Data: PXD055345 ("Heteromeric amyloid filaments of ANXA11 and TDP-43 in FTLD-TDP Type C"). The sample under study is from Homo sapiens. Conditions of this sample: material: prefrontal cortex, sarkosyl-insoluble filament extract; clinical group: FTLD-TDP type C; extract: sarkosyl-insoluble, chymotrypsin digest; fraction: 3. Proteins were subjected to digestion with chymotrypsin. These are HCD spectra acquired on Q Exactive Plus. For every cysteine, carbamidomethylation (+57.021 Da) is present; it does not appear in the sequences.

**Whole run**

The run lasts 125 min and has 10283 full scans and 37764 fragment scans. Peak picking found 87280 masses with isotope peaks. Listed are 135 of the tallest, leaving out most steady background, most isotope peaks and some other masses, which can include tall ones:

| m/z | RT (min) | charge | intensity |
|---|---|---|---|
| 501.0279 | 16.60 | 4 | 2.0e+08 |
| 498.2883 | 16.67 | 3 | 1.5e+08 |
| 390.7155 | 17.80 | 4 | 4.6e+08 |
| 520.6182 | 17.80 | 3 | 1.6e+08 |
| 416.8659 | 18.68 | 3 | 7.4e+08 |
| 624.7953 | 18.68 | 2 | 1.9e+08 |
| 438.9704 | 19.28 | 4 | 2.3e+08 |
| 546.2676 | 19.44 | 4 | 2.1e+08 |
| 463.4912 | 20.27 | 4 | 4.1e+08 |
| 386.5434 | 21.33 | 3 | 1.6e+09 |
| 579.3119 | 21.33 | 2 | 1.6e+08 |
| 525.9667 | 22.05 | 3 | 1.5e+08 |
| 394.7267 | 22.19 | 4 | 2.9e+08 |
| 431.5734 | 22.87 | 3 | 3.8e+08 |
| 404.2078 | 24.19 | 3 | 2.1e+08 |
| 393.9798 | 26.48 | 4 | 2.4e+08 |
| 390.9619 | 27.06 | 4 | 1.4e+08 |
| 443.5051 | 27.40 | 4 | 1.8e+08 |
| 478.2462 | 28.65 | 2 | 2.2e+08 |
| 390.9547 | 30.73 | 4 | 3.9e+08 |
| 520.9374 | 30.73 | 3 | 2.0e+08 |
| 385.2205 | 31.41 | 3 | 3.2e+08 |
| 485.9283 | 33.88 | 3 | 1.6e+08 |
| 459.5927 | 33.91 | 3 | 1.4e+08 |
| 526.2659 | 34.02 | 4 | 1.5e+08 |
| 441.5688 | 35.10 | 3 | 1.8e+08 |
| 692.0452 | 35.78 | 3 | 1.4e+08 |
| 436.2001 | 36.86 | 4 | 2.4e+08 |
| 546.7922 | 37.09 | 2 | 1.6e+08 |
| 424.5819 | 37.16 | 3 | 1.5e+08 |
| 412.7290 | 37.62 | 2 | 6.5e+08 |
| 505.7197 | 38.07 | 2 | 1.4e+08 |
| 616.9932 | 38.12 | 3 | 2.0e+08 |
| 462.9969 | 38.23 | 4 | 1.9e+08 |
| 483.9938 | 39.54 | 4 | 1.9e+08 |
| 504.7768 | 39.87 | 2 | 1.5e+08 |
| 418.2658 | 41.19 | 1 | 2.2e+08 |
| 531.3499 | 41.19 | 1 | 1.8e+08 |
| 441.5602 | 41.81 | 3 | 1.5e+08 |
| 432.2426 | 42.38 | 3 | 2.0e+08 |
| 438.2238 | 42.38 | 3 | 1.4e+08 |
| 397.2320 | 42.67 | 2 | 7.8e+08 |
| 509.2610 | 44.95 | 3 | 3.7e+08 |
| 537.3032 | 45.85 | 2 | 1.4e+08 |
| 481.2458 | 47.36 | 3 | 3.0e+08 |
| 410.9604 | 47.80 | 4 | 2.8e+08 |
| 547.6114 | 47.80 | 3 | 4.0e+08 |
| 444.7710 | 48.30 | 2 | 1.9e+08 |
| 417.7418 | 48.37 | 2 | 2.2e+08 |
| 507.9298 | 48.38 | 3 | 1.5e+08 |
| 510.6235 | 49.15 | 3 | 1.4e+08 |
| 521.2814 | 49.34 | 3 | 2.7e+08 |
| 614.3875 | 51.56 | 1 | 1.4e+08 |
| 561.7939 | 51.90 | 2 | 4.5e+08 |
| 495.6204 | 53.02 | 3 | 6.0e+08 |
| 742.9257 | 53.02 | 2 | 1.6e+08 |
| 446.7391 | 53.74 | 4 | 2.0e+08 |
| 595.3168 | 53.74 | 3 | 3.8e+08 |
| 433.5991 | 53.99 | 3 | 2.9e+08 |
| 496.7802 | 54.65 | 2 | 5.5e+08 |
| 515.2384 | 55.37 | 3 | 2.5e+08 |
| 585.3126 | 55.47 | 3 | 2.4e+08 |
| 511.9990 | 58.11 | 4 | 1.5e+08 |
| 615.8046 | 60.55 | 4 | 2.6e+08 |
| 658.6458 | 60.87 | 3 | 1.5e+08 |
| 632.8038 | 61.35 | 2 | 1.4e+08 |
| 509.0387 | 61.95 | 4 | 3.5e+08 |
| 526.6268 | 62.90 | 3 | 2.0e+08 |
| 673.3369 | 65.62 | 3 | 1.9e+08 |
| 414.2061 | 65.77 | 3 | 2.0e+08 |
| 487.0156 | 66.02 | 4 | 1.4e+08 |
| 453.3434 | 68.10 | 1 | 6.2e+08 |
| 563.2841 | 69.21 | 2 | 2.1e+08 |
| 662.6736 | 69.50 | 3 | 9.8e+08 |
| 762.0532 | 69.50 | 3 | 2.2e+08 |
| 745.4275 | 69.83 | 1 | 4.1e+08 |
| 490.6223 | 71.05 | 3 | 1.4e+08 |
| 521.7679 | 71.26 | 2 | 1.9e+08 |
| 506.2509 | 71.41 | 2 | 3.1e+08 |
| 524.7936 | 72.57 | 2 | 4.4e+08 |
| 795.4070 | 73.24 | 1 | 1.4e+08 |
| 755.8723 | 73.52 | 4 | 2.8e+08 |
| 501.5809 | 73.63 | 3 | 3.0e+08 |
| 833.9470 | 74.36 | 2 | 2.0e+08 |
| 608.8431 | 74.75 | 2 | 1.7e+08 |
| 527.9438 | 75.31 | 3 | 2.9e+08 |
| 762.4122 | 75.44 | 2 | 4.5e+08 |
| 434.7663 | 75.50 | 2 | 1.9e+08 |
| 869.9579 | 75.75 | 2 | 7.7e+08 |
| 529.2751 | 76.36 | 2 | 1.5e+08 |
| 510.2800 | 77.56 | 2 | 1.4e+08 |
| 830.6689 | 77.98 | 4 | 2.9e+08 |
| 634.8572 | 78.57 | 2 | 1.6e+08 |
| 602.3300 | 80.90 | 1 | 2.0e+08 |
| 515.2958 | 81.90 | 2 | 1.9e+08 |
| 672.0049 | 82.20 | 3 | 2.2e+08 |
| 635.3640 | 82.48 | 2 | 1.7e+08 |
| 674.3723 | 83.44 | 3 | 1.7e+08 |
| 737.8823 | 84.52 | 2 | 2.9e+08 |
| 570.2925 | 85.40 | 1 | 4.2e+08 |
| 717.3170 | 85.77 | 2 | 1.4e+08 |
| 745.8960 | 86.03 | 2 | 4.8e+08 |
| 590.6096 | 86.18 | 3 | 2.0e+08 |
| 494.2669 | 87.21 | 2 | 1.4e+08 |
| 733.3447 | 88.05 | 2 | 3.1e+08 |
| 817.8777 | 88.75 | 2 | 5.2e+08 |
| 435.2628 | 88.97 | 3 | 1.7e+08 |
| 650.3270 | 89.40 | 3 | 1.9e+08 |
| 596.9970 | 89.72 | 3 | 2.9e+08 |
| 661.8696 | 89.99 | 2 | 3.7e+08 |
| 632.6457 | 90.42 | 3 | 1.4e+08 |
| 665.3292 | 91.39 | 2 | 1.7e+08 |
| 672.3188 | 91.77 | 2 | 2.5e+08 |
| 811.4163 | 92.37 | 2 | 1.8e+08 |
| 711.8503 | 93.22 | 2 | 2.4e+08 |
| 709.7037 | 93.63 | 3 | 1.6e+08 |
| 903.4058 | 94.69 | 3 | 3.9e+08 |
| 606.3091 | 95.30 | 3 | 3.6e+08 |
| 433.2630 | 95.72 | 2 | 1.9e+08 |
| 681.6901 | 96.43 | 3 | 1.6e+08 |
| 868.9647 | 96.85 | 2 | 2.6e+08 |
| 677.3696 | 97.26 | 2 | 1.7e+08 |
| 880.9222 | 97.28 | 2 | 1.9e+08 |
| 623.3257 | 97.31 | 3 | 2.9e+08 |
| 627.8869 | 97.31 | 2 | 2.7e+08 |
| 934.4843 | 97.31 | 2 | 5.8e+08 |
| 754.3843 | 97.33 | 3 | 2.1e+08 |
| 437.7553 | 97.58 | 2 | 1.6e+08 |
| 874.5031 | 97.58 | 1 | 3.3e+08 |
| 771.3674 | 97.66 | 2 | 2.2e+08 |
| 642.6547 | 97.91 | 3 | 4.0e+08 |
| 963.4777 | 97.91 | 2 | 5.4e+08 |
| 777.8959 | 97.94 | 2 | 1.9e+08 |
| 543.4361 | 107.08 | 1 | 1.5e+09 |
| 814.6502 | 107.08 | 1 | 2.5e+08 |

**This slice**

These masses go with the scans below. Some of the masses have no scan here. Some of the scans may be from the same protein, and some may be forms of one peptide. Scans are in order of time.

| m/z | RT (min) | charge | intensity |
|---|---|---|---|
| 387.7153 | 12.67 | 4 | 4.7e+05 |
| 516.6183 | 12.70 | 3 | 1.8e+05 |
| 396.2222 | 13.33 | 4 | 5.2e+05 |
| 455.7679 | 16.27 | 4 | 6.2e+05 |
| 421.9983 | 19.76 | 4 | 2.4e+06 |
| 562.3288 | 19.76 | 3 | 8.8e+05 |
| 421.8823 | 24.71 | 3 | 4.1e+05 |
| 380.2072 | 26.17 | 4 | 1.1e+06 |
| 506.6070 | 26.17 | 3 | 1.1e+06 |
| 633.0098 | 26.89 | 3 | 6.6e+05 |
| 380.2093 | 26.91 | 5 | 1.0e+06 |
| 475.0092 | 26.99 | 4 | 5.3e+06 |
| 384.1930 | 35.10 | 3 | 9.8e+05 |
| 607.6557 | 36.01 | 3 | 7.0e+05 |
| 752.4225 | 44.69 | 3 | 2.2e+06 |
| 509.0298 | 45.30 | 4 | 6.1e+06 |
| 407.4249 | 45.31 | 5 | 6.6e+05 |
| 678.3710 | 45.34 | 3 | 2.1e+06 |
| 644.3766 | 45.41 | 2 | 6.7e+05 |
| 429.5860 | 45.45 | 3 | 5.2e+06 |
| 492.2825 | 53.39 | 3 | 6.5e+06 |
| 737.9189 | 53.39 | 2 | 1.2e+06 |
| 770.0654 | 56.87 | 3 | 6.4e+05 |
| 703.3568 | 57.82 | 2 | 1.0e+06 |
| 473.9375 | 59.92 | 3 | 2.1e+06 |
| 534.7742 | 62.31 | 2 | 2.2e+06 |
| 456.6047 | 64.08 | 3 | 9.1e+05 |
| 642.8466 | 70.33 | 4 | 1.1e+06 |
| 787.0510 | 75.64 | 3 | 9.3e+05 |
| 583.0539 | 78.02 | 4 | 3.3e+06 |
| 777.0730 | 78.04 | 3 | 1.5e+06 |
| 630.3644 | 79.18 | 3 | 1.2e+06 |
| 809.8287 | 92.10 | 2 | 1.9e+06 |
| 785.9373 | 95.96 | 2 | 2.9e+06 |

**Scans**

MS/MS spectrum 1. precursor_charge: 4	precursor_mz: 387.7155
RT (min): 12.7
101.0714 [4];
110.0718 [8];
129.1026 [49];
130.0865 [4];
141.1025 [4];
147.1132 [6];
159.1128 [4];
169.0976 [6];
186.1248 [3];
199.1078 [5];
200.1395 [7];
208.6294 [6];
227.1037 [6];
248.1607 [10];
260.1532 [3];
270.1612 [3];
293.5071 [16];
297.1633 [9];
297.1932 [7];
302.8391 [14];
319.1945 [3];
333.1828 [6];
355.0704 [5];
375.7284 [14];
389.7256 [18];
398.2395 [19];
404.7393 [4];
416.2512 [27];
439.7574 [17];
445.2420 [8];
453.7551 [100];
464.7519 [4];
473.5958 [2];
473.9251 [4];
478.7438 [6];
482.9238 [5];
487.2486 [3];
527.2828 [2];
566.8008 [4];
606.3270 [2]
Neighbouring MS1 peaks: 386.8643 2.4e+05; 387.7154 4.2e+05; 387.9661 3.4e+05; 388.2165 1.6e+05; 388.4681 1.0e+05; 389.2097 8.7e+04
Interpretation: HRRSQLQPEPAKT
Chance of being right: 0.99
Source protein: ERC protein 2 (ERC2, O15083)
Labelled peaks: 101.0714: Q immonium | 110.0718: H immonium | 141.1025: int(PA-CO) | 169.0976: int(PA) | 199.1078: int(PE-CO) | 200.1395: int(AK) | 208.6294: y4^2 | 227.1037: int(PE) | 248.1607: y2 | 260.1532: b6^3 | 297.1932: int(PAK) | 302.8391: b7^3 | 319.1945: y3 | 333.1828: b5^2 | 389.7256: b6^2 | 398.2395: y4-H2O | 416.2512: y4 | 445.2420: b7-NH3^2 | 453.7551: b7^2 | 527.2828: y5-H2O | 566.8008: b9^2 | 606.3270: b10-H2O^2

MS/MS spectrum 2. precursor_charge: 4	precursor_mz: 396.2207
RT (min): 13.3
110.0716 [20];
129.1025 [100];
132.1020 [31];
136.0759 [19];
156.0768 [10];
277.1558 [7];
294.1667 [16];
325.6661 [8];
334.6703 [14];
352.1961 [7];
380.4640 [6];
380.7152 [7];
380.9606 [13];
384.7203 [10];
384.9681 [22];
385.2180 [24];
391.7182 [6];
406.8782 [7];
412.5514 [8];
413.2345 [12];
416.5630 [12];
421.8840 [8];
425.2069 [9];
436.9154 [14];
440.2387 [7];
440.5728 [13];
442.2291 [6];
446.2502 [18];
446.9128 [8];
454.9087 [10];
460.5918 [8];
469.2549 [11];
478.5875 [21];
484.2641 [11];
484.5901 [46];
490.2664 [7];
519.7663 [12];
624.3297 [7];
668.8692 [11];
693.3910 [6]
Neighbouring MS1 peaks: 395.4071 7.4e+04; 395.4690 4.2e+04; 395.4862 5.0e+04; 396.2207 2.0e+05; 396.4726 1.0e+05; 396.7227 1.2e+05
Interpretation: RHMKDQNKKVANL
Chance of being right: 0.99
Source protein: ERC protein 2 (ERC2, O15083)
Labelled peaks: 110.0716: H immonium | 132.1020: y1 | 277.1558: b4^2 | 294.1667: b2 | 325.6661: b5-H2O^2 | 334.6703: b5^2 | 391.7182: p-H2O^4 | 425.2069: b3 | 446.2502: b11^3 | 484.2641: b12^3 | 519.7663: b8^2 | 668.8692: b11^2

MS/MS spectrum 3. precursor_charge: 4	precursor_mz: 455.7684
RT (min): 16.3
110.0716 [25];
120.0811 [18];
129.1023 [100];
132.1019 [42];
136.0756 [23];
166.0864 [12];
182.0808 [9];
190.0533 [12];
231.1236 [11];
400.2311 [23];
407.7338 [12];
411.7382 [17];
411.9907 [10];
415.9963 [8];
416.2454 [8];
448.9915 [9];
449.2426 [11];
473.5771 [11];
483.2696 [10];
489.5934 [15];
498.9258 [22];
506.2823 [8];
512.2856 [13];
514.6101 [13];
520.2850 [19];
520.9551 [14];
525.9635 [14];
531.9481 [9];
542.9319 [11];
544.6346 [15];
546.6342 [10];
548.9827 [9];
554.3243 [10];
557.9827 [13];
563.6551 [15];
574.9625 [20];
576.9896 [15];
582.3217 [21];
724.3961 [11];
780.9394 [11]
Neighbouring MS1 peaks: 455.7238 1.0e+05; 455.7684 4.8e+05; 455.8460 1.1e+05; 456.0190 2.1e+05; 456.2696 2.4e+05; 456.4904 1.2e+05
Interpretation: KHNQQLEKKKNAQLL
Chance of being right: 0.60
Source protein: ERC protein 2 (ERC2, O15083), if the peptide is right
Labelled peaks: 110.0716: H immonium | 132.1019: y1 | 483.2696: b12^3 | 525.9635: b13^3 | 563.6551: b14^3 | 724.3961: b12^2

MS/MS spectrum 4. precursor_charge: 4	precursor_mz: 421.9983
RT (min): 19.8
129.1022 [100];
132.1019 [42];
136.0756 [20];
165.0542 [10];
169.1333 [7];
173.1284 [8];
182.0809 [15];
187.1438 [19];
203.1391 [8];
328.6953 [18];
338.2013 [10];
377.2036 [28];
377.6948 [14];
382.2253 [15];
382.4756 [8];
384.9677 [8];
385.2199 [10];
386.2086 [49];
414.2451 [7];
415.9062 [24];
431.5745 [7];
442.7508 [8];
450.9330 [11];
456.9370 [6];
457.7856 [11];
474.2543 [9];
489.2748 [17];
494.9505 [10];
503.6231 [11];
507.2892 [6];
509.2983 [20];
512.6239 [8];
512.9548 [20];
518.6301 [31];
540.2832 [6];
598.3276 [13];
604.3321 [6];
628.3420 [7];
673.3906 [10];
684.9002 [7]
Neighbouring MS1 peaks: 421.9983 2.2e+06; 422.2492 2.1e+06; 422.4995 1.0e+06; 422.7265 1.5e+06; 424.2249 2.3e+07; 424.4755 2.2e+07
Interpretation: RKENKDLKEKVNAL
Chance of being right: 0.99
Source protein: ERC protein 2 (ERC2, O15083)
Labelled peaks: 132.1019: y1 | 203.1391: y2 | 328.6953: b5^2 | 338.2013: b8^3 | 377.2036: b6-H2O^2 | 377.6948: b6-NH3^2 | 386.2086: b6^2 | 414.2451: b3 | 442.7508: b7^2 | 456.9370: b11^3 | 457.7856: y8^2 | 494.9505: b12^3 | 518.6301: b13^3 | 673.3906: y6 | 684.9002: b11^2

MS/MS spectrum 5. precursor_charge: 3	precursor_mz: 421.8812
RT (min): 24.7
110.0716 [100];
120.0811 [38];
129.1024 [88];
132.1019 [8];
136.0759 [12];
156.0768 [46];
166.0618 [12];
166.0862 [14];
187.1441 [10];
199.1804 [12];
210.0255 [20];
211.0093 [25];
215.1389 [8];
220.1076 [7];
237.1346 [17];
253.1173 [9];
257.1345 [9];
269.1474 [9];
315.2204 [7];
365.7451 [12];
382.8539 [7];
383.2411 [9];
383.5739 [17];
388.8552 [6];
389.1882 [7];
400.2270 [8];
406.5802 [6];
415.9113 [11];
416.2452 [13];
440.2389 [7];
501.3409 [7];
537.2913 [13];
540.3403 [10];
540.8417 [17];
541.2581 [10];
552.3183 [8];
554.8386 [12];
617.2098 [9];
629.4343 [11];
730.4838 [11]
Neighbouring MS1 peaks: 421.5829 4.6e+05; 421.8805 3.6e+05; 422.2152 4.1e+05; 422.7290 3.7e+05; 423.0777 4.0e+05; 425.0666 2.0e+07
Interpretation: VHTSVHGVGHSF
Chance of being right: 0.90
Source protein: Phosphopentomutase (PGM2, Q96G03)
Labelled peaks: 110.0716: H immonium | 120.0811: F immonium | 166.0862: y1 | 237.1346: b2 | 253.1173: y2 | 388.8552: y11^3 | 389.1882: y11^3 isotope

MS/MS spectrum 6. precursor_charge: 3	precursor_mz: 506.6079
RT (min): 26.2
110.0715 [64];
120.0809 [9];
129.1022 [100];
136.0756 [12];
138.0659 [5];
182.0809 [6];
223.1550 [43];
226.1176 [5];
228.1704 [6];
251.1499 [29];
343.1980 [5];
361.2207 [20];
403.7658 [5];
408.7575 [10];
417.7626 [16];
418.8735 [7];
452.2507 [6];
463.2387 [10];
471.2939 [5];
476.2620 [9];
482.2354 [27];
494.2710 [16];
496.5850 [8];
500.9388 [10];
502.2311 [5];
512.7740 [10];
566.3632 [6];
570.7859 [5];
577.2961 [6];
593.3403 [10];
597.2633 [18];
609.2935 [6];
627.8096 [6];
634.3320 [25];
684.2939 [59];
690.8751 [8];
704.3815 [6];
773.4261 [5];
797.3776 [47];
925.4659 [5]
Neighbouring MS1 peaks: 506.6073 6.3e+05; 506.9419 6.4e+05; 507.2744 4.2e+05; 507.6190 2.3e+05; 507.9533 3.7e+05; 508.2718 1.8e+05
Interpretation: HIKDVKLSDSGRY
Chance of being right: 0.99
Source protein: Neural cell adhesion molecule 2 (NCAM2, O15394)
Labelled peaks: 110.0715: H immonium | 136.0756: Y immonium | 182.0809: y1 | 223.1550: a2 | 228.1704: int(VK) | 251.1499: b2 | 343.1980: int(KDV) | 361.2207: b6^2 | 408.7575: b7-H2O^2 | 417.7626: b7^2 | 463.2387: y8^2 | 471.2939: int(KDVK) | 476.2620: b4-H2O | 482.2354: y4 | 494.2710: b4 | 512.7740: y9^2 | 593.3403: b5 | 597.2633: y5 | 634.3320: y11^2 | 684.2939: y6 | 690.8751: y12^2 | 797.3776: y7 | 925.4659: y8

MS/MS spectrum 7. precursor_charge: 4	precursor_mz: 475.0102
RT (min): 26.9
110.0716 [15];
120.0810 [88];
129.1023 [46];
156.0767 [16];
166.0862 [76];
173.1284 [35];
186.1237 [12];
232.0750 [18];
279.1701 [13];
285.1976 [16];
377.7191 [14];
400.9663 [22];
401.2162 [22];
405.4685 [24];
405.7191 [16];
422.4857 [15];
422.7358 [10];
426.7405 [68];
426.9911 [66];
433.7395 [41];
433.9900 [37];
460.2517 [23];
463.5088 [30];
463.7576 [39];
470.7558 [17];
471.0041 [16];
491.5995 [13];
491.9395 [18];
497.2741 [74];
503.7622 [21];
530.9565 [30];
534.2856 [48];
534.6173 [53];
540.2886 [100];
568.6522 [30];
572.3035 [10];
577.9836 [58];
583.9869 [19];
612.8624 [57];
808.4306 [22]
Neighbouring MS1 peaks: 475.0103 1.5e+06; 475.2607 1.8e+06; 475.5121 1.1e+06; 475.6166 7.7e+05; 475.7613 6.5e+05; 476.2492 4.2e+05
Interpretation: RRLQAEHDRQAKELF
Chance of being right: 0.90
Source protein: ERC protein 2 (ERC2, O15083)
Labelled peaks: 110.0716: H immonium | 120.0810: F immonium | 166.0862: y1 | 279.1701: y2 | 377.7191: b6^2 | 470.7558: p-NH3^4 | 471.0041: p-NH3^4 isotope | 497.2741: b12^3 | 503.7622: b8^2 | 540.2886: b13^3 | 572.3035: y9^2 | 577.9836: b14^3

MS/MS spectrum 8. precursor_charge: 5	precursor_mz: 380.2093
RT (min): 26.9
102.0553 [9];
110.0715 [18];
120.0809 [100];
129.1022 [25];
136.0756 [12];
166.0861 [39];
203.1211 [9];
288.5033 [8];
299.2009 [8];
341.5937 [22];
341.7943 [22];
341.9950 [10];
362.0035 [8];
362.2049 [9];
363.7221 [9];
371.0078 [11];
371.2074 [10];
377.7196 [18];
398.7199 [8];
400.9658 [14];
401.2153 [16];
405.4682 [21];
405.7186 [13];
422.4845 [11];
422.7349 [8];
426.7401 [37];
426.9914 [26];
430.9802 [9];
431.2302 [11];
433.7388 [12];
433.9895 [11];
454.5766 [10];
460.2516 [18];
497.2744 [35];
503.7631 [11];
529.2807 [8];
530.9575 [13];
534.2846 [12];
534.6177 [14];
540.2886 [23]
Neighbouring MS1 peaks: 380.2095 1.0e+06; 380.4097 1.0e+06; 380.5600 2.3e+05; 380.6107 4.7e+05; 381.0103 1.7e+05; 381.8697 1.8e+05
Same neutral mass as scan 7, in a different charge state and at about the same time. Shared peaks include scan 7's b6^2, b8^2, b12^3, b13^3 and y1.
Interpretation: RRLQAEHDRQAKELF
Chance of being right: 0.90
Source protein: ERC protein 2 (ERC2, O15083)
Labelled peaks: 102.0553: E immonium | 110.0715: H immonium | 120.0809: F immonium | 166.0861: y1 | 377.7196: b6^2 | 454.5766: b11^3 | 497.2744: b12^3 | 503.7631: b8^2 | 540.2886: b13^3

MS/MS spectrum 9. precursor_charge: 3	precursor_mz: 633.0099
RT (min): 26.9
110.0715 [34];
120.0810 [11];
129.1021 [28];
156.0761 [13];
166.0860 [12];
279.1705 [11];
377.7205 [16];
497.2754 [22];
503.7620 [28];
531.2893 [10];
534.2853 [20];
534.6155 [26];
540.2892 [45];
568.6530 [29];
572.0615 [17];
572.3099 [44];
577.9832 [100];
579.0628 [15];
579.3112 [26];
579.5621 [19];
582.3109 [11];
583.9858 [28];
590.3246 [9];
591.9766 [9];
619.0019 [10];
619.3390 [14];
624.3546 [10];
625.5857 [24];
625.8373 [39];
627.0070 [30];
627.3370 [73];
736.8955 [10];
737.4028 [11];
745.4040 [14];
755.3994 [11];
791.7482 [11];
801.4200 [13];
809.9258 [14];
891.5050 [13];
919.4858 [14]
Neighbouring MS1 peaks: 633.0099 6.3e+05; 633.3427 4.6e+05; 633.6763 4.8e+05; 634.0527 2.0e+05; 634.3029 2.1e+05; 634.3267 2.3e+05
The same neutral mass as scan 8, at another charge and at about the same time. Shared peaks include that scan's b6^2, b8^2 and y1.
Interpretation: RRLQAEHDRQAKELF
Chance of being right: 0.90
Source protein: ERC protein 2 (ERC2, O15083)
Labelled peaks: 110.0715: H immonium | 120.0810: F immonium | 166.0860: y1 | 279.1705: y2 | 377.7205: b6^2 | 503.7620: b8^2 | 572.3099: y9^2 | 590.3246: y5-NH3 | 627.0070: p-H2O^3 | 627.3370: p-NH3^3 | 736.8955: b12-NH3^2 | 737.4028: b6-NH3 | 745.4040: b12^2 | 801.4200: b13-NH3^2 | 809.9258: b13^2 | 891.5050: b7

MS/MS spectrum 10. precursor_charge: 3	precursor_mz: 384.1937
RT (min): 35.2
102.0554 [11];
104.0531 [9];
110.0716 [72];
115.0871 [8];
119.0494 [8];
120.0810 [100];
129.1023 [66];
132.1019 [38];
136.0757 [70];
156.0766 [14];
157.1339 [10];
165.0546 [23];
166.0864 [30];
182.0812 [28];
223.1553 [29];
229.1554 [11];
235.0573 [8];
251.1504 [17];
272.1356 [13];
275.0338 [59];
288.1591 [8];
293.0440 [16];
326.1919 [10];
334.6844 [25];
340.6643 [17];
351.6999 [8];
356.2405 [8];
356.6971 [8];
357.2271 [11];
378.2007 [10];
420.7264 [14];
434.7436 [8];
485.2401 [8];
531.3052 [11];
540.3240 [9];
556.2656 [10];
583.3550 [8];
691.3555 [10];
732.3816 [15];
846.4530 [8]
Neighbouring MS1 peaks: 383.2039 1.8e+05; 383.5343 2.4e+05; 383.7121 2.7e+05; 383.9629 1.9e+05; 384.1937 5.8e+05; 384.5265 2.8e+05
Interpretation: HIGTRFQEY
Chance of being right: 0.80
Source protein: Neural cell adhesion molecule 2 (NCAM2, O15394), if the peptide is right
Labelled peaks: 102.0554: E immonium | 110.0716: H immonium | 120.0810: F immonium | 136.0757: Y immonium | 182.0812: y1 | 223.1553: a2 | 251.1504: b2 | 356.6971: b6^2 | 420.7264: b7^2 | 485.2401: b8^2

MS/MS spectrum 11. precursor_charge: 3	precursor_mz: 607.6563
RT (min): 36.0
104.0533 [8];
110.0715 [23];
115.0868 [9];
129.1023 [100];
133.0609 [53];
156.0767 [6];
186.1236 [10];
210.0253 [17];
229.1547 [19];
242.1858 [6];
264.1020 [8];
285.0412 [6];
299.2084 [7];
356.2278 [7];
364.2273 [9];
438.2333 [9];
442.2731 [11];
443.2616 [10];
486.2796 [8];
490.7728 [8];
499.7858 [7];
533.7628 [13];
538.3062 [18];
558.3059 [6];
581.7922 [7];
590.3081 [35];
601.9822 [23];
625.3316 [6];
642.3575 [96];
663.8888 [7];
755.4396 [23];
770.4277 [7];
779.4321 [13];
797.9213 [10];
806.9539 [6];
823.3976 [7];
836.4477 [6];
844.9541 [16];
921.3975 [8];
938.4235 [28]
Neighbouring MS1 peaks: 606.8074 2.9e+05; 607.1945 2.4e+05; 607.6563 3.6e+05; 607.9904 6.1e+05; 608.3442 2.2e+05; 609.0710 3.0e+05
Interpretation: RKELDIKDSKLGSSMN
Chance of being right: 0.90
Source protein: ERC protein 2 (ERC2, O15083)
Labelled peaks: 104.0533: M immonium | 133.0609: y1 | 242.1858: int(IK) | 264.1020: y2 | 299.2084: int(KLG) | 442.2731: b7^2 | 499.7858: b8^2 | 533.7628: y10^2 | 581.7922: y11-NH3^2 | 590.3081: y11^2 | 601.9822: p-NH3^3 | 625.3316: b5-NH3 | 642.3575: b5 | 663.8888: b11^2 | 755.4396: b6 | 770.4277: b14-H2O^2 | 779.4321: b14^2 | 823.3976: y8 | 836.4477: b15-NH3^2 | 844.9541: b15^2 | 921.3975: y9-NH3 | 938.4235: y9

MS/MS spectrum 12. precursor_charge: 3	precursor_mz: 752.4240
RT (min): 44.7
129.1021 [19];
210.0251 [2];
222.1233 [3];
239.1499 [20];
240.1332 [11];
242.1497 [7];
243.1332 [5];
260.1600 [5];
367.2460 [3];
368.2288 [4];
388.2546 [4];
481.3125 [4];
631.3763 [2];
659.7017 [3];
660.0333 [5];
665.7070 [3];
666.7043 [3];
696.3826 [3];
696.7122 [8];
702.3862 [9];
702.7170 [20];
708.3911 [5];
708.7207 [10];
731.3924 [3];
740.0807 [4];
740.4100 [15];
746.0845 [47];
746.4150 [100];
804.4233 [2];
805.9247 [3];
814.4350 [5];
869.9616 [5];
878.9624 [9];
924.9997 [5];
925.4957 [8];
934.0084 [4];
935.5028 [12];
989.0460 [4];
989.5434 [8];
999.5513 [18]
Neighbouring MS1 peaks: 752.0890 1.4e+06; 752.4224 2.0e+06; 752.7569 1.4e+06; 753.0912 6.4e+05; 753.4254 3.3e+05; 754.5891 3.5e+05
Interpretation: QKKIENLQEQLRDKDKQL with an M+1 precursor
Chance of being right: 0.90
Source protein: ERC protein 2 (ERC2, O15083)
Labelled peaks: 239.1499: b2-H2O | 240.1332: b2-NH3 | 242.1497: y2-H2O | 243.1332: y2-NH3 | 260.1600: y2 | 367.2460: b3-H2O | 368.2288: b3-NH3 | 388.2546: y3 | 481.3125: b4-NH3 | 631.3763: y5 | 666.7043: y16^3 | 746.0845: p-H2O^3 | 746.4150: p-H2O^3 isotope | 805.9247: y13-NH3^2 | 814.4350: y13^2 | 869.9616: y14-H2O^2 | 878.9624: y14^2 | 924.9997: b15-H2O^2 | 925.4957: b15-NH3^2 | 934.0084: b15^2 | 935.5028: y15^2 | 989.0460: b16-H2O^2 | 989.5434: b16-NH3^2 | 999.5513: y16^2

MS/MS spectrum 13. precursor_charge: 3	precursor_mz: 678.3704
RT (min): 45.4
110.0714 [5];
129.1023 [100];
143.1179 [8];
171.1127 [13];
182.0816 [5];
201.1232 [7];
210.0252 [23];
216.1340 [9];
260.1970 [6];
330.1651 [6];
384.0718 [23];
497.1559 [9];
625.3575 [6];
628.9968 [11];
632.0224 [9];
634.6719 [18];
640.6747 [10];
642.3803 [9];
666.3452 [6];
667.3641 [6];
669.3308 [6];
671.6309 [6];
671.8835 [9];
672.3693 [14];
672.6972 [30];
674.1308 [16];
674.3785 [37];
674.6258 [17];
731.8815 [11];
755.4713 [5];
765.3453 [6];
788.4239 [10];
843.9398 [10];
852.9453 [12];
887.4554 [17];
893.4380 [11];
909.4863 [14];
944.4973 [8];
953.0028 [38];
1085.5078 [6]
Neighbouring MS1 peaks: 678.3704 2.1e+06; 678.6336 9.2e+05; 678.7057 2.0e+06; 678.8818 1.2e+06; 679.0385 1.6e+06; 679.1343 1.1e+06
Interpretation: KSLEIAIEQKKEECSKL
Chance of being right: 0.99
Source protein: ERC protein 2 (ERC2, O15083)
Labelled peaks: 216.1340: b2 | 260.1970: y2 | 330.1651: int(SLE) | 625.3575: b6-NH3 | 642.3803: b6 | 672.3693: p-H2O^3 | 672.6972: p-NH3^3 | 731.8815: y12^2 | 755.4713: b7 | 765.3453: y6 | 788.4239: y13^2 | 843.9398: b14^2 | 852.9453: y14^2 | 887.4554: b15^2 | 893.4380: y7 | 909.4863: y15^2 | 944.4973: y16-NH3^2 | 953.0028: y16^2

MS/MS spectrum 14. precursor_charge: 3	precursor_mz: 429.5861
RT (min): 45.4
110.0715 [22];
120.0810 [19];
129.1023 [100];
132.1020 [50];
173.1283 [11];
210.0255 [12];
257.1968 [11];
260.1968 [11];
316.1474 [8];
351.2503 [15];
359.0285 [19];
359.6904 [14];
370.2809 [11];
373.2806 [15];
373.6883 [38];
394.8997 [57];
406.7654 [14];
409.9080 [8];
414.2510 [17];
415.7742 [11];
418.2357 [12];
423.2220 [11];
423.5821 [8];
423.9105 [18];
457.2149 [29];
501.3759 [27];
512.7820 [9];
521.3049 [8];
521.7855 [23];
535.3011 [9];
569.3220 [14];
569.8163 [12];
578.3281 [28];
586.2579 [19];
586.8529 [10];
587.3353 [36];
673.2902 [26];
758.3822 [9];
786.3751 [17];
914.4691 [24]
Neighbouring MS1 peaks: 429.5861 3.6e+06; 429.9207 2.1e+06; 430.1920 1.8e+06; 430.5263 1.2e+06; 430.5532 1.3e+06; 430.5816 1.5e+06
Interpretation: NARDESIKKLL
Chance of being right: 0.99
Source protein: ERC protein 2 (ERC2, O15083) (or a close relative)
Labelled peaks: 132.1020: y1 | 257.1968: int(KK) | 351.2503: y6^2 | 370.2809: int(IKK) | 373.2806: y3 | 406.7654: y7-H2O^2 | 415.7742: y7^2 | 423.5821: p-H2O^3 | 423.9105: p-NH3^3 | 457.2149: b4 | 501.3759: y4 | 512.7820: b9-H2O^2 | 521.7855: b9^2 | 569.3220: b10-H2O^2 | 569.8163: b10-NH3^2 | 578.3281: b10^2 | 586.2579: b5 | 586.8529: y10^2 | 673.2902: b6 | 758.3822: a7 | 786.3751: b7 | 914.4691: b8

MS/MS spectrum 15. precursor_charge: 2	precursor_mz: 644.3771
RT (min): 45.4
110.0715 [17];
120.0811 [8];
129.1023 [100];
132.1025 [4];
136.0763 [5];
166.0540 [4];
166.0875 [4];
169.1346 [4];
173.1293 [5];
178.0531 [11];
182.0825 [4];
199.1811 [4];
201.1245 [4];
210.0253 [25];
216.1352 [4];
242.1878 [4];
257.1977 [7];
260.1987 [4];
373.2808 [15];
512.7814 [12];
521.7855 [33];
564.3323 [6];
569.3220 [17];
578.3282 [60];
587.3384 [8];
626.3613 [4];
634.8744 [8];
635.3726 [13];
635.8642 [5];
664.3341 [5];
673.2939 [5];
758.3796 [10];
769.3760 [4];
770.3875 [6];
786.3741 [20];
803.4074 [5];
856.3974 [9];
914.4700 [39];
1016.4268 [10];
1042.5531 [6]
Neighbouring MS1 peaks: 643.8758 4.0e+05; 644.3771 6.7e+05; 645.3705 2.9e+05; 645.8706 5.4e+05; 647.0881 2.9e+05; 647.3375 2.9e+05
Interpretation: NARDESIKKLL with an M+1 precursor
Chance of being right: 0.99
Source protein: ERC protein 2 (ERC2, O15083) (or a close relative)
Labelled peaks: 132.1025: y1 | 173.1293: int(SI-CO) | 201.1245: int(SI) | 242.1878: int(IK) | 257.1977: int(KK) | 373.2808: y3 | 512.7814: b9-H2O^2 | 521.7855: b9^2 | 569.3220: b10-H2O^2 | 578.3282: b10^2 | 634.8744: p-H2O^2 | 635.3726: p-H2O^2 isotope | 673.2939: b6 | 758.3796: a7 | 786.3741: b7 | 914.4700: b8

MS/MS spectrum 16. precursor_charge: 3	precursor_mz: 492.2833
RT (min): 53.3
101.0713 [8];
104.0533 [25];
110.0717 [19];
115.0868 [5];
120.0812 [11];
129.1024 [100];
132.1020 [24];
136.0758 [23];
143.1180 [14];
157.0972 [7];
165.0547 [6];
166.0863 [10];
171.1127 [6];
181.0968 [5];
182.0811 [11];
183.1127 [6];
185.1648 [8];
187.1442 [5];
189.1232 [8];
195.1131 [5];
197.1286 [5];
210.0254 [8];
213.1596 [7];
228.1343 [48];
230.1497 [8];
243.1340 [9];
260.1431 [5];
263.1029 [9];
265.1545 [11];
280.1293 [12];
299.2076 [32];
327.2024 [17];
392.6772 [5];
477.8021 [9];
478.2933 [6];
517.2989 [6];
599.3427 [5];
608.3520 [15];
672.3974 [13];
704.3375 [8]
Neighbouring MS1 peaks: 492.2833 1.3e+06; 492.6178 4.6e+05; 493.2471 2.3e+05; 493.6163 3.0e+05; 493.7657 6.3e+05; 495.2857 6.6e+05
Interpretation: MKTKIDQLKQEL
Chance of being right: 0.90
Source protein: ERC protein 2 (ERC2, O15083)
Labelled peaks: 101.0713: Q immonium | 104.0533: M immonium | 132.1020: y1 | 181.0968: b3^2 | 243.1340: y2-H2O | 260.1431: b2 | 517.2989: y4 | 599.3427: b10-NH3^2 | 608.3520: y10^2 | 672.3974: y11^2

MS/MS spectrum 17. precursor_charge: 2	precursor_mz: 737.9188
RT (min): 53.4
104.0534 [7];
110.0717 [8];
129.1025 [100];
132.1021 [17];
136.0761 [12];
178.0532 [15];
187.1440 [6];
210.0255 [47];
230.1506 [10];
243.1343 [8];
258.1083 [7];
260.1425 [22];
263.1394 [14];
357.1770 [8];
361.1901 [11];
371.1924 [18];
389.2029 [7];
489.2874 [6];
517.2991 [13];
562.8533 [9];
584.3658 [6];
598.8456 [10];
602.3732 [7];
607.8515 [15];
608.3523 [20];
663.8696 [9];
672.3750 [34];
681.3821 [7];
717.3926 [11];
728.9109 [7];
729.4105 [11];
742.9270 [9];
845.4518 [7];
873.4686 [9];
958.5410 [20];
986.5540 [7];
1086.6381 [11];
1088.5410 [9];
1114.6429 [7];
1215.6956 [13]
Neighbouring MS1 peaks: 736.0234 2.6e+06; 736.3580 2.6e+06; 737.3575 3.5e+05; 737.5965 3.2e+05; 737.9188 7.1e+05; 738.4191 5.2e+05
Same neutral mass as scan 16, at another charge and at about the same time. Shared peaks include that scan's b2, y1, y4 and y10^2.
Interpretation: MKTKIDQLKQEL
Chance of being right: 0.99
Source protein: ERC protein 2 (ERC2, O15083)
Labelled peaks: 104.0534: M immonium | 132.1021: y1 | 230.1506: int(KT) | 243.1343: y2-H2O | 258.1083: int(QE) | 260.1425: b2 | 357.1770: int(IDQ) | 361.1901: b3 | 371.1924: y3-H2O | 389.2029: y3 | 489.2874: b4 | 517.2991: y4 | 584.3658: b5-H2O | 598.8456: b10-H2O^2 | 602.3732: b5 | 607.8515: b10^2 | 608.3523: y10^2 | 672.3750: b11^2 | 717.3926: b6 | 728.9109: p-H2O^2 | 729.4105: p-NH3^2 | 845.4518: b7 | 873.4686: y7 | 958.5410: b8 | 986.5540: y8 | 1086.6381: b9 | 1114.6429: y9 | 1215.6956: y10

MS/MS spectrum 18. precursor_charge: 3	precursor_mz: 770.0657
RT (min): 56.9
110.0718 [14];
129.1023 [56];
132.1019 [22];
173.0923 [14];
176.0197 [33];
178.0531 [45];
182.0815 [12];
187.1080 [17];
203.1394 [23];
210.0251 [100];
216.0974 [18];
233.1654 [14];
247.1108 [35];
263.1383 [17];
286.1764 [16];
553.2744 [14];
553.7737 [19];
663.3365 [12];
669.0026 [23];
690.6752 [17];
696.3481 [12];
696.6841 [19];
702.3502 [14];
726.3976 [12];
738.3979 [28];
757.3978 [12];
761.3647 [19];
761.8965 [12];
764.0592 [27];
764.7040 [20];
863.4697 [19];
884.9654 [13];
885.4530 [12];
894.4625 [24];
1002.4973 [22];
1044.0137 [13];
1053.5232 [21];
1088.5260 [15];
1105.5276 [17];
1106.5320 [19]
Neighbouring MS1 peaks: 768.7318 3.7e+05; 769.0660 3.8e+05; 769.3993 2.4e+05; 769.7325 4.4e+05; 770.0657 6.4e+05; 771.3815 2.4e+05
Interpretation: TNLKDRVKSLQTDSSNTDTAL with an M+1 precursor
Chance of being right: 0.90
Source protein: ERC protein 2 (ERC2, O15083)
Labelled peaks: 132.1019: y1 | 203.1394: y2 | 216.0974: b2 | 286.1764: y3-H2O | 764.0592: p-NH3^3 | 885.4530: b16-H2O^2 | 894.4625: b16^2 | 1002.4973: b18^2 | 1044.0137: b19-H2O^2 | 1088.5260: b20^2

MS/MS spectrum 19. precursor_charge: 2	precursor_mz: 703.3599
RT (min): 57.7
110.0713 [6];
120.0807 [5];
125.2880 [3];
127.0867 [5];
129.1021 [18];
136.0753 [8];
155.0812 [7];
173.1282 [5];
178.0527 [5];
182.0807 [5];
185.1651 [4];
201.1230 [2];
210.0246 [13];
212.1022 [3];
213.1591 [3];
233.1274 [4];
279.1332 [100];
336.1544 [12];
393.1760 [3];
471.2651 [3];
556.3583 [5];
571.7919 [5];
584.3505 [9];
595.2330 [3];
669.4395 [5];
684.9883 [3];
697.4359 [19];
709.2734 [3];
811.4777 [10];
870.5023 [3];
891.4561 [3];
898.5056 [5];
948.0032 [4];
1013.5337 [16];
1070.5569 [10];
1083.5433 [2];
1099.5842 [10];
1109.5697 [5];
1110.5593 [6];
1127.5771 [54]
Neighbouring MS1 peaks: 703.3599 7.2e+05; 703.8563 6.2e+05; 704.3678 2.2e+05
Interpretation: TVRNIINSDGGPY
Chance of being right: 0.99
Source protein: Neural cell adhesion molecule 2 (NCAM2, O15394)
Labelled peaks: 127.0867: int(GP-CO) | 136.0753: Y immonium | 155.0812: int(GP) | 173.1282: a2 | 182.0807: y1 | 201.1230: b2 | 212.1022: int(GGP) | 279.1332: y2 | 336.1544: y3 | 393.1760: y4 | 471.2651: b4 | 556.3583: a5 | 584.3505: b5 | 595.2330: y6 | 669.4395: a6 | 697.4359: b6 | 709.2734: y7 | 811.4777: b7 | 898.5056: b8 | 1013.5337: b9 | 1070.5569: b10 | 1099.5842: a11 | 1109.5697: b11-H2O | 1110.5593: b11-NH3 | 1127.5771: b11

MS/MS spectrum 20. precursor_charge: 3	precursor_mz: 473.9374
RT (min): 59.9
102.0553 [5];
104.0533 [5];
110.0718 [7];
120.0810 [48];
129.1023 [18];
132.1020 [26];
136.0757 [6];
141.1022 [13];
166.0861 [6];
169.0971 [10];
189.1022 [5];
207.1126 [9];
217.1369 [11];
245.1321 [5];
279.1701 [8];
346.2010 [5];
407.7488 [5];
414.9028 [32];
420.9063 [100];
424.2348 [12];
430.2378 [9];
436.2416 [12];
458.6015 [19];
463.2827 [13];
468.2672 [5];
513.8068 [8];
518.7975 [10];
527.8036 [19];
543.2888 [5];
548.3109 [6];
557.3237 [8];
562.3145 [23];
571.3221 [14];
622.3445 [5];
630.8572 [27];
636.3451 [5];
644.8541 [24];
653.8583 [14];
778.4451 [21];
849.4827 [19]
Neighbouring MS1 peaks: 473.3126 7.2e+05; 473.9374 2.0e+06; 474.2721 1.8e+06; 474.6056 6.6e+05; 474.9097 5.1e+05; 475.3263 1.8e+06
Interpretation: RLRLEEKESFL
Chance of being right: 0.90
Source protein: ERC protein 2 (ERC2, O15083)
Labelled peaks: 102.0553: E immonium | 120.0810: F immonium | 132.1020: y1 | 279.1701: y2 | 463.2827: b7^2 | 518.7975: b8-H2O^2 | 527.8036: b8^2 | 562.3145: b9-H2O^2 | 571.3221: b9^2 | 636.3451: b10-NH3^2 | 644.8541: b10^2

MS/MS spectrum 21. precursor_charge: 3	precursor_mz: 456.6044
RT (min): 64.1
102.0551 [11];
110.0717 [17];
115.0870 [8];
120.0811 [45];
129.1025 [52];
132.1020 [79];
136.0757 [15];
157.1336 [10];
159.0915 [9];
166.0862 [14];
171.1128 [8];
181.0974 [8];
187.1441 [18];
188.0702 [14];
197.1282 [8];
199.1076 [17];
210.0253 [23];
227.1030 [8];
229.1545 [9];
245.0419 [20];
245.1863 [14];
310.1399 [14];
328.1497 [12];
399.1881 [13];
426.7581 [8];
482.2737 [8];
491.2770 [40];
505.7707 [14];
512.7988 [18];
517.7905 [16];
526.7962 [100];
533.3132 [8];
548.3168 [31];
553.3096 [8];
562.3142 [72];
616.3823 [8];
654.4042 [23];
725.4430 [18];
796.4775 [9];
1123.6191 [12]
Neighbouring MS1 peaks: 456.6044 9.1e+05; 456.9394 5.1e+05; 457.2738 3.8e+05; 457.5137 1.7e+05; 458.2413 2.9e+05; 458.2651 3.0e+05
Interpretation: KGRQALPTEAAIL
Chance of being right: 0.99
Source protein: Lysophosphatidylcholine acyltransferase 1 (LPCAT1, Q8NF37)
Labelled peaks: 102.0551: E immonium | 132.1020: y1 | 171.1128: int(PT-CO) | 181.0974: int(PT-H2O) | 199.1076: int(PT) | 245.1863: y2 | 310.1399: int(PTE-H2O) | 328.1497: int(PTE) | 399.1881: int(PTEA) | 426.7581: b8^2 | 482.2737: b9-H2O^2 | 491.2770: b9^2 | 517.7905: b10-H2O^2 | 526.7962: b10^2 | 553.3096: b11-H2O^2 | 562.3142: b11^2 | 654.4042: b6 | 1123.6191: b11

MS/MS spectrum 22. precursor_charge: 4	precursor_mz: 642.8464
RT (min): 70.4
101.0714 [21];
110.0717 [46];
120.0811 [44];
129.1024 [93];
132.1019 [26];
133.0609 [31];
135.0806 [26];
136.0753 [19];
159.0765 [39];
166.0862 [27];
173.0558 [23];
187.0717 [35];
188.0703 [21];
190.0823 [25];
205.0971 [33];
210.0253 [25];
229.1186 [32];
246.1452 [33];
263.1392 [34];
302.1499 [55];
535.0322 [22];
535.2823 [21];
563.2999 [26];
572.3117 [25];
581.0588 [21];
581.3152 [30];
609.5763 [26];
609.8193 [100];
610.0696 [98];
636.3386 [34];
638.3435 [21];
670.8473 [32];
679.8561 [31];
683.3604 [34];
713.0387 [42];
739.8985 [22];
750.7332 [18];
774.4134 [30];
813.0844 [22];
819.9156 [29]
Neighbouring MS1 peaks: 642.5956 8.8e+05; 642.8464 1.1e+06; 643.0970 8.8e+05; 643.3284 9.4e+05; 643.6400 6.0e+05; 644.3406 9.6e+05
Interpretation: DATKARLASTQQSLAEKEAHLANL with an M+2 precursor
Chance of being right: 0.90
Source protein: ERC protein 2 (ERC2, O15083)
Labelled peaks: 101.0714: Q immonium | 110.0717: H immonium | 132.1019: y1 | 159.0765: a2 | 187.0717: b2 | 229.1186: y2-NH3 | 246.1452: y2 | 563.2999: b11-H2O^2 | 572.3117: b11^2 | 636.3386: b12^2 | 670.8473: b13-H2O^2 | 679.8561: b13^2 | 713.0387: b20^3 | 750.7332: b21^3 | 774.4134: b22^3

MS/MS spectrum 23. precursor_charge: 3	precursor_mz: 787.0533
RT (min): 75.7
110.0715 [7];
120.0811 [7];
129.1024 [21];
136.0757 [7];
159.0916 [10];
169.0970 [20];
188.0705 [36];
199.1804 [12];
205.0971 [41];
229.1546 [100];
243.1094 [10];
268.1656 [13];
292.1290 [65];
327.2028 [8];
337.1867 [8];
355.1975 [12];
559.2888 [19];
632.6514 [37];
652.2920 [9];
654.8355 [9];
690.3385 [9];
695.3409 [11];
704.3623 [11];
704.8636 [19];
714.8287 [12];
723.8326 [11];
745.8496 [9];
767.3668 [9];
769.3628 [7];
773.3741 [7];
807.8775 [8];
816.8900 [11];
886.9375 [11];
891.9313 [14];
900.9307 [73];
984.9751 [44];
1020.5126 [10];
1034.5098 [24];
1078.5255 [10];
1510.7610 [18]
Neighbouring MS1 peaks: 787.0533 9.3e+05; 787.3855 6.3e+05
Interpretation: KQGEDAEVVCRVSSSPAPAVSW
Chance of being right: 0.90
Source protein: Neural cell adhesion molecule 2 (NCAM2, O15394)
Labelled peaks: 120.0811: b2-H2O^2 | 159.0916: W immonium | 169.0970: int(PA) | 205.0971: y1 | 268.1656: int(PAV) | 292.1290: y2 | 337.1867: int(PAPA) | 355.1975: int(PAVS) | 559.2888: y5 | 773.3741: b14^2 | 807.8775: b15-H2O^2 | 816.8900: b15^2 | 891.9313: b17-H2O^2 | 900.9307: b17^2 | 984.9751: b19^2 | 1034.5098: b20^2

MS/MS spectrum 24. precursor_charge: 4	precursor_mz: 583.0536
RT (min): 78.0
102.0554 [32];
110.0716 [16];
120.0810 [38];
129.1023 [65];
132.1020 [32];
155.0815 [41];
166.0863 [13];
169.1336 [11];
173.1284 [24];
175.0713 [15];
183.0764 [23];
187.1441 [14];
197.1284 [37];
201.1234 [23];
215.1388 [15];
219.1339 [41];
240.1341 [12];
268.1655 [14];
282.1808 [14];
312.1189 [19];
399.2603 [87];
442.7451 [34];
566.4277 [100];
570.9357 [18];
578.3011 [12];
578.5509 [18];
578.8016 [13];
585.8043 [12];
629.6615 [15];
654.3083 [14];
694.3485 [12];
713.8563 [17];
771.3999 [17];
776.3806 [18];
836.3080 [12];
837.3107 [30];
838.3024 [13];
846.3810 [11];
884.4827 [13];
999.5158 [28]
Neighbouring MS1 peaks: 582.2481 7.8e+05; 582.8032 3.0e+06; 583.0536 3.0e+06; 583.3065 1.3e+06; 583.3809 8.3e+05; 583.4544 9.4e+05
Interpretation: QAELTEKESSLIDLKEHASSL with an M+1 precursor
Chance of being right: 0.90
Source protein: ERC protein 2 (ERC2, O15083)
Labelled peaks: 102.0554: E immonium | 110.0716: H immonium | 132.1020: y1 | 183.0764: b2-NH3 | 201.1234: y2-H2O | 219.1339: y2 | 312.1189: b3-NH3 | 442.7451: y8^2 | 578.3011: p-H2O^4 | 578.5509: p-NH3^4 | 578.8016: p-NH3^4 isotope | 629.6615: y17^3 | 654.3083: b6-H2O | 713.8563: b13-H2O^2 | 771.3999: y7 | 884.4827: y8 | 999.5158: y9

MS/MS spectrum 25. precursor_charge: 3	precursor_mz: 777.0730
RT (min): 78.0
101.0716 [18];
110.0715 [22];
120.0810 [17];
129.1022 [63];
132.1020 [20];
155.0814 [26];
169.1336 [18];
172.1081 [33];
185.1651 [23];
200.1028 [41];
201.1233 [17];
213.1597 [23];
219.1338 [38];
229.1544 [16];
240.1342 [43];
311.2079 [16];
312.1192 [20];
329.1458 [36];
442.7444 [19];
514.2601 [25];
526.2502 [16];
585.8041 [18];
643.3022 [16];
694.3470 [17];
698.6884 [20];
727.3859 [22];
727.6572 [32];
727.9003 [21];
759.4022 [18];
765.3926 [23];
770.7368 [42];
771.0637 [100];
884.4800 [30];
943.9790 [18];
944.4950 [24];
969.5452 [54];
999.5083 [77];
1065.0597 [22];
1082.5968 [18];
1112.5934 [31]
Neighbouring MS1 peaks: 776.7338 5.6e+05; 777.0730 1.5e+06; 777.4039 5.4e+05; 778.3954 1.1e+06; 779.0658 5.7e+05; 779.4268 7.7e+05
Interpretation: QAELTEKESSLIDLKEHASSL with an M+1 precursor
Chance of being right: 0.99
Source protein: ERC protein 2 (ERC2, O15083)
Labelled peaks: 101.0716: a1 | 110.0715: H immonium | 132.1020: y1 | 172.1081: a2 | 200.1028: b2 | 201.1233: y2-H2O | 219.1338: y2 | 312.1192: b3-NH3 | 329.1458: b3 | 442.7444: y8^2 | 514.2601: y5 | 526.2502: b5-NH3 | 643.3022: y6 | 770.7368: p-H2O^3 | 771.0637: p-NH3^3 | 884.4800: y8 | 943.9790: y17^2 | 999.5083: y9 | 1065.0597: y19^2 | 1112.5934: y10

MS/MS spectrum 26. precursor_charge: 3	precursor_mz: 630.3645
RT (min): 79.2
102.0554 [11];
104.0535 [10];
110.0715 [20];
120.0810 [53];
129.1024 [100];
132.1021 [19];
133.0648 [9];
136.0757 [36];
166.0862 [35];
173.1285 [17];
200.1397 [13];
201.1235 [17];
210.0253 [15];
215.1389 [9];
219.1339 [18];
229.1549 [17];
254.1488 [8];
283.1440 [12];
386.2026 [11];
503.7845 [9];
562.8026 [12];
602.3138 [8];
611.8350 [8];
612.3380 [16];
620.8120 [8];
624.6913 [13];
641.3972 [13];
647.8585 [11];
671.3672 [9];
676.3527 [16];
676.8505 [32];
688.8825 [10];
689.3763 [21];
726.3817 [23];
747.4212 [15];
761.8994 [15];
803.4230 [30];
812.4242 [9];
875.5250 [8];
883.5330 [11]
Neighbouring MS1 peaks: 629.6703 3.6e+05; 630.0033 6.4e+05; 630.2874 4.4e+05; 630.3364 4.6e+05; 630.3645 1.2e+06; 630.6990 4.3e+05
Interpretation: KALQTVIEMKDTKIASL
Chance of being right: 0.90
Source protein: ERC protein 2 (ERC2, O15083)
Labelled peaks: 102.0554: E immonium | 104.0535: M immonium | 132.1021: y1 | 200.1397: b2 | 201.1235: y2-H2O | 219.1339: y2 | 503.7845: y9^2 | 624.6913: p-NH3^3 | 641.3972: b6 | 671.3672: b12-NH3^2 | 747.4212: y7 | 875.5250: y8 | 883.5330: b8

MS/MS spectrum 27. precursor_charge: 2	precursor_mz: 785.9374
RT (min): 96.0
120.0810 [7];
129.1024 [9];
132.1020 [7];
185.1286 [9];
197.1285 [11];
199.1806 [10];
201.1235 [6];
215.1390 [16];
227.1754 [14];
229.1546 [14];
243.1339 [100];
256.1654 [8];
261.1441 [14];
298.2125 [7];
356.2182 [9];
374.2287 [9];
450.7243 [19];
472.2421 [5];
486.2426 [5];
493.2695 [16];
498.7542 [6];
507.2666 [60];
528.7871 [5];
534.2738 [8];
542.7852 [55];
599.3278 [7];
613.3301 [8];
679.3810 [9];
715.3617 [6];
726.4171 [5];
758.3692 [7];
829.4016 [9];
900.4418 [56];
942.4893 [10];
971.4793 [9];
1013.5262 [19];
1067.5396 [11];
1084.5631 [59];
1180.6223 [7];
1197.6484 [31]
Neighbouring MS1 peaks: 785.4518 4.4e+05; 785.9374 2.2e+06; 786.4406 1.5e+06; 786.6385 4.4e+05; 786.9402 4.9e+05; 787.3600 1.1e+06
Interpretation: AAISEKDANIALLEL
Chance of being right: 0.99
Source protein: ERC protein 2 (ERC2, O15083) (or a close relative)
Labelled peaks: 132.1020: y1 | 185.1286: int(AI) | 199.1806: int(LL-CO) | 201.1235: int(IS) | 227.1754: int(LL) | 243.1339: y2-H2O | 256.1654: b3 | 261.1441: y2 | 298.2125: int(IAL) | 356.2182: y3-H2O | 374.2287: y3 | 450.7243: b9^2 | 472.2421: b5 | 498.7542: b10-NH3^2 | 507.2666: b10^2 | 534.2738: b11-NH3^2 | 542.7852: b11^2 | 599.3278: b12^2 | 715.3617: b7 | 900.4418: b9 | 1013.5262: b10 | 1067.5396: b11-NH3 | 1084.5631: b11 | 1180.6223: b12-NH3 | 1197.6484: b12

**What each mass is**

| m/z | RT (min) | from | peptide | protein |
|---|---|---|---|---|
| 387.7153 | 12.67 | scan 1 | HRRSQLQPEPAKT | ERC2 |
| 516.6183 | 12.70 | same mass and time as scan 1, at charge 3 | HRRSQLQPEPAKT | ERC2 |
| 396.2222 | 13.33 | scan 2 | RHMKDQNKKVANL | ERC2 |
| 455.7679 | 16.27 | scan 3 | KHNQQLEKKKNAQLL (uncertain) | ERC2, if the peptide is right |
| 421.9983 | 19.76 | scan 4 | RKENKDLKEKVNAL | ERC2 |
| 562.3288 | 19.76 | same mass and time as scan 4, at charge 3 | RKENKDLKEKVNAL | ERC2 |
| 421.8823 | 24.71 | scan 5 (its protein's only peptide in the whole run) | VHTSVHGVGHSF | PGM2 (rests on one peptide) |
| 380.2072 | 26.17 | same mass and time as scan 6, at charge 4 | HIKDVKLSDSGRY | NCAM2 |
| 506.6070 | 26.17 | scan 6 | HIKDVKLSDSGRY | NCAM2 |
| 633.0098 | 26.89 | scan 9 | RRLQAEHDRQAKELF | ERC2 |
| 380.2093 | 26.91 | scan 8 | RRLQAEHDRQAKELF | ERC2 |
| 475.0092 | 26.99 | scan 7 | RRLQAEHDRQAKELF | ERC2 |
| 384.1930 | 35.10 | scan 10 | HIGTRFQEY (uncertain) | NCAM2, if the peptide is right |
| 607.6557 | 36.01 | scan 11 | RKELDIKDSKLGSSMN | ERC2 |
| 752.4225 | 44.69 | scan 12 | QKKIENLQEQLRDKDKQL with an M+1 precursor | ERC2 |
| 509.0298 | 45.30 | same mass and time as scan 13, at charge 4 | KSLEIAIEQKKEECSKL | ERC2 |
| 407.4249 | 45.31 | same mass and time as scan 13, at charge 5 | KSLEIAIEQKKEECSKL | ERC2 |
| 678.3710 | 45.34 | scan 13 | KSLEIAIEQKKEECSKL | ERC2 |
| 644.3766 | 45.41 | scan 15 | NARDESIKKLL with an M+1 precursor | ERC2 (or a close relative) |
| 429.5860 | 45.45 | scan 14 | NARDESIKKLL | ERC2 (or a close relative) |
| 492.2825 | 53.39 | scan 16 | MKTKIDQLKQEL | ERC2 |
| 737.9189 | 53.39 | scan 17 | MKTKIDQLKQEL | ERC2 |
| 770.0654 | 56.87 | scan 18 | TNLKDRVKSLQTDSSNTDTAL with an M+1 precursor | ERC2 |
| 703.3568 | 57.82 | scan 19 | TVRNIINSDGGPY | NCAM2 |
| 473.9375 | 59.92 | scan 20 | RLRLEEKESFL | ERC2 |
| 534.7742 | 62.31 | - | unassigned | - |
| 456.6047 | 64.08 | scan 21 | KGRQALPTEAAIL | LPCAT1 |
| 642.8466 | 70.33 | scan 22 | DATKARLASTQQSLAEKEAHLANL with an M+2 precursor | ERC2 |
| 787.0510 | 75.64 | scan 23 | KQGEDAEVVCRVSSSPAPAVSW | NCAM2 |
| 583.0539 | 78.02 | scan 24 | QAELTEKESSLIDLKEHASSL with an M+1 precursor | ERC2 |
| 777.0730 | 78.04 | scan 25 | QAELTEKESSLIDLKEHASSL with an M+1 precursor | ERC2 |
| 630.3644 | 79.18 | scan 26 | KALQTVIEMKDTKIASL | ERC2 |
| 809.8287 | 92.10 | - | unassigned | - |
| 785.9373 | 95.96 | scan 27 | AAISEKDANIALLEL | ERC2 (or a close relative) |

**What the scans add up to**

- Scans 1, 2, 4, 7, 8, 9, 11, 12, 13, 14, 15, 16, 17, 18, 20, 22, 24, 25, 26 and 27: 15 peptides of ERC protein 2 (ERC2, O15083). These scans cover residues 165-180, 264-278, 299-309, 361-390, 432-443, 496-506, 545-583, 619-653, 665-681, 756-768, 817-840 and 861-875 of its 957 residues. 2 of the peptides could also come from a close relative. Scan 3 may belong here too.
- Scans 6, 19 and 23: 3 peptides of Neural cell adhesion molecule 2 (NCAM2, O15394). These scans cover residues 127-148, 267-279 and 366-378 of its 837 residues. Scan 10 may belong here too.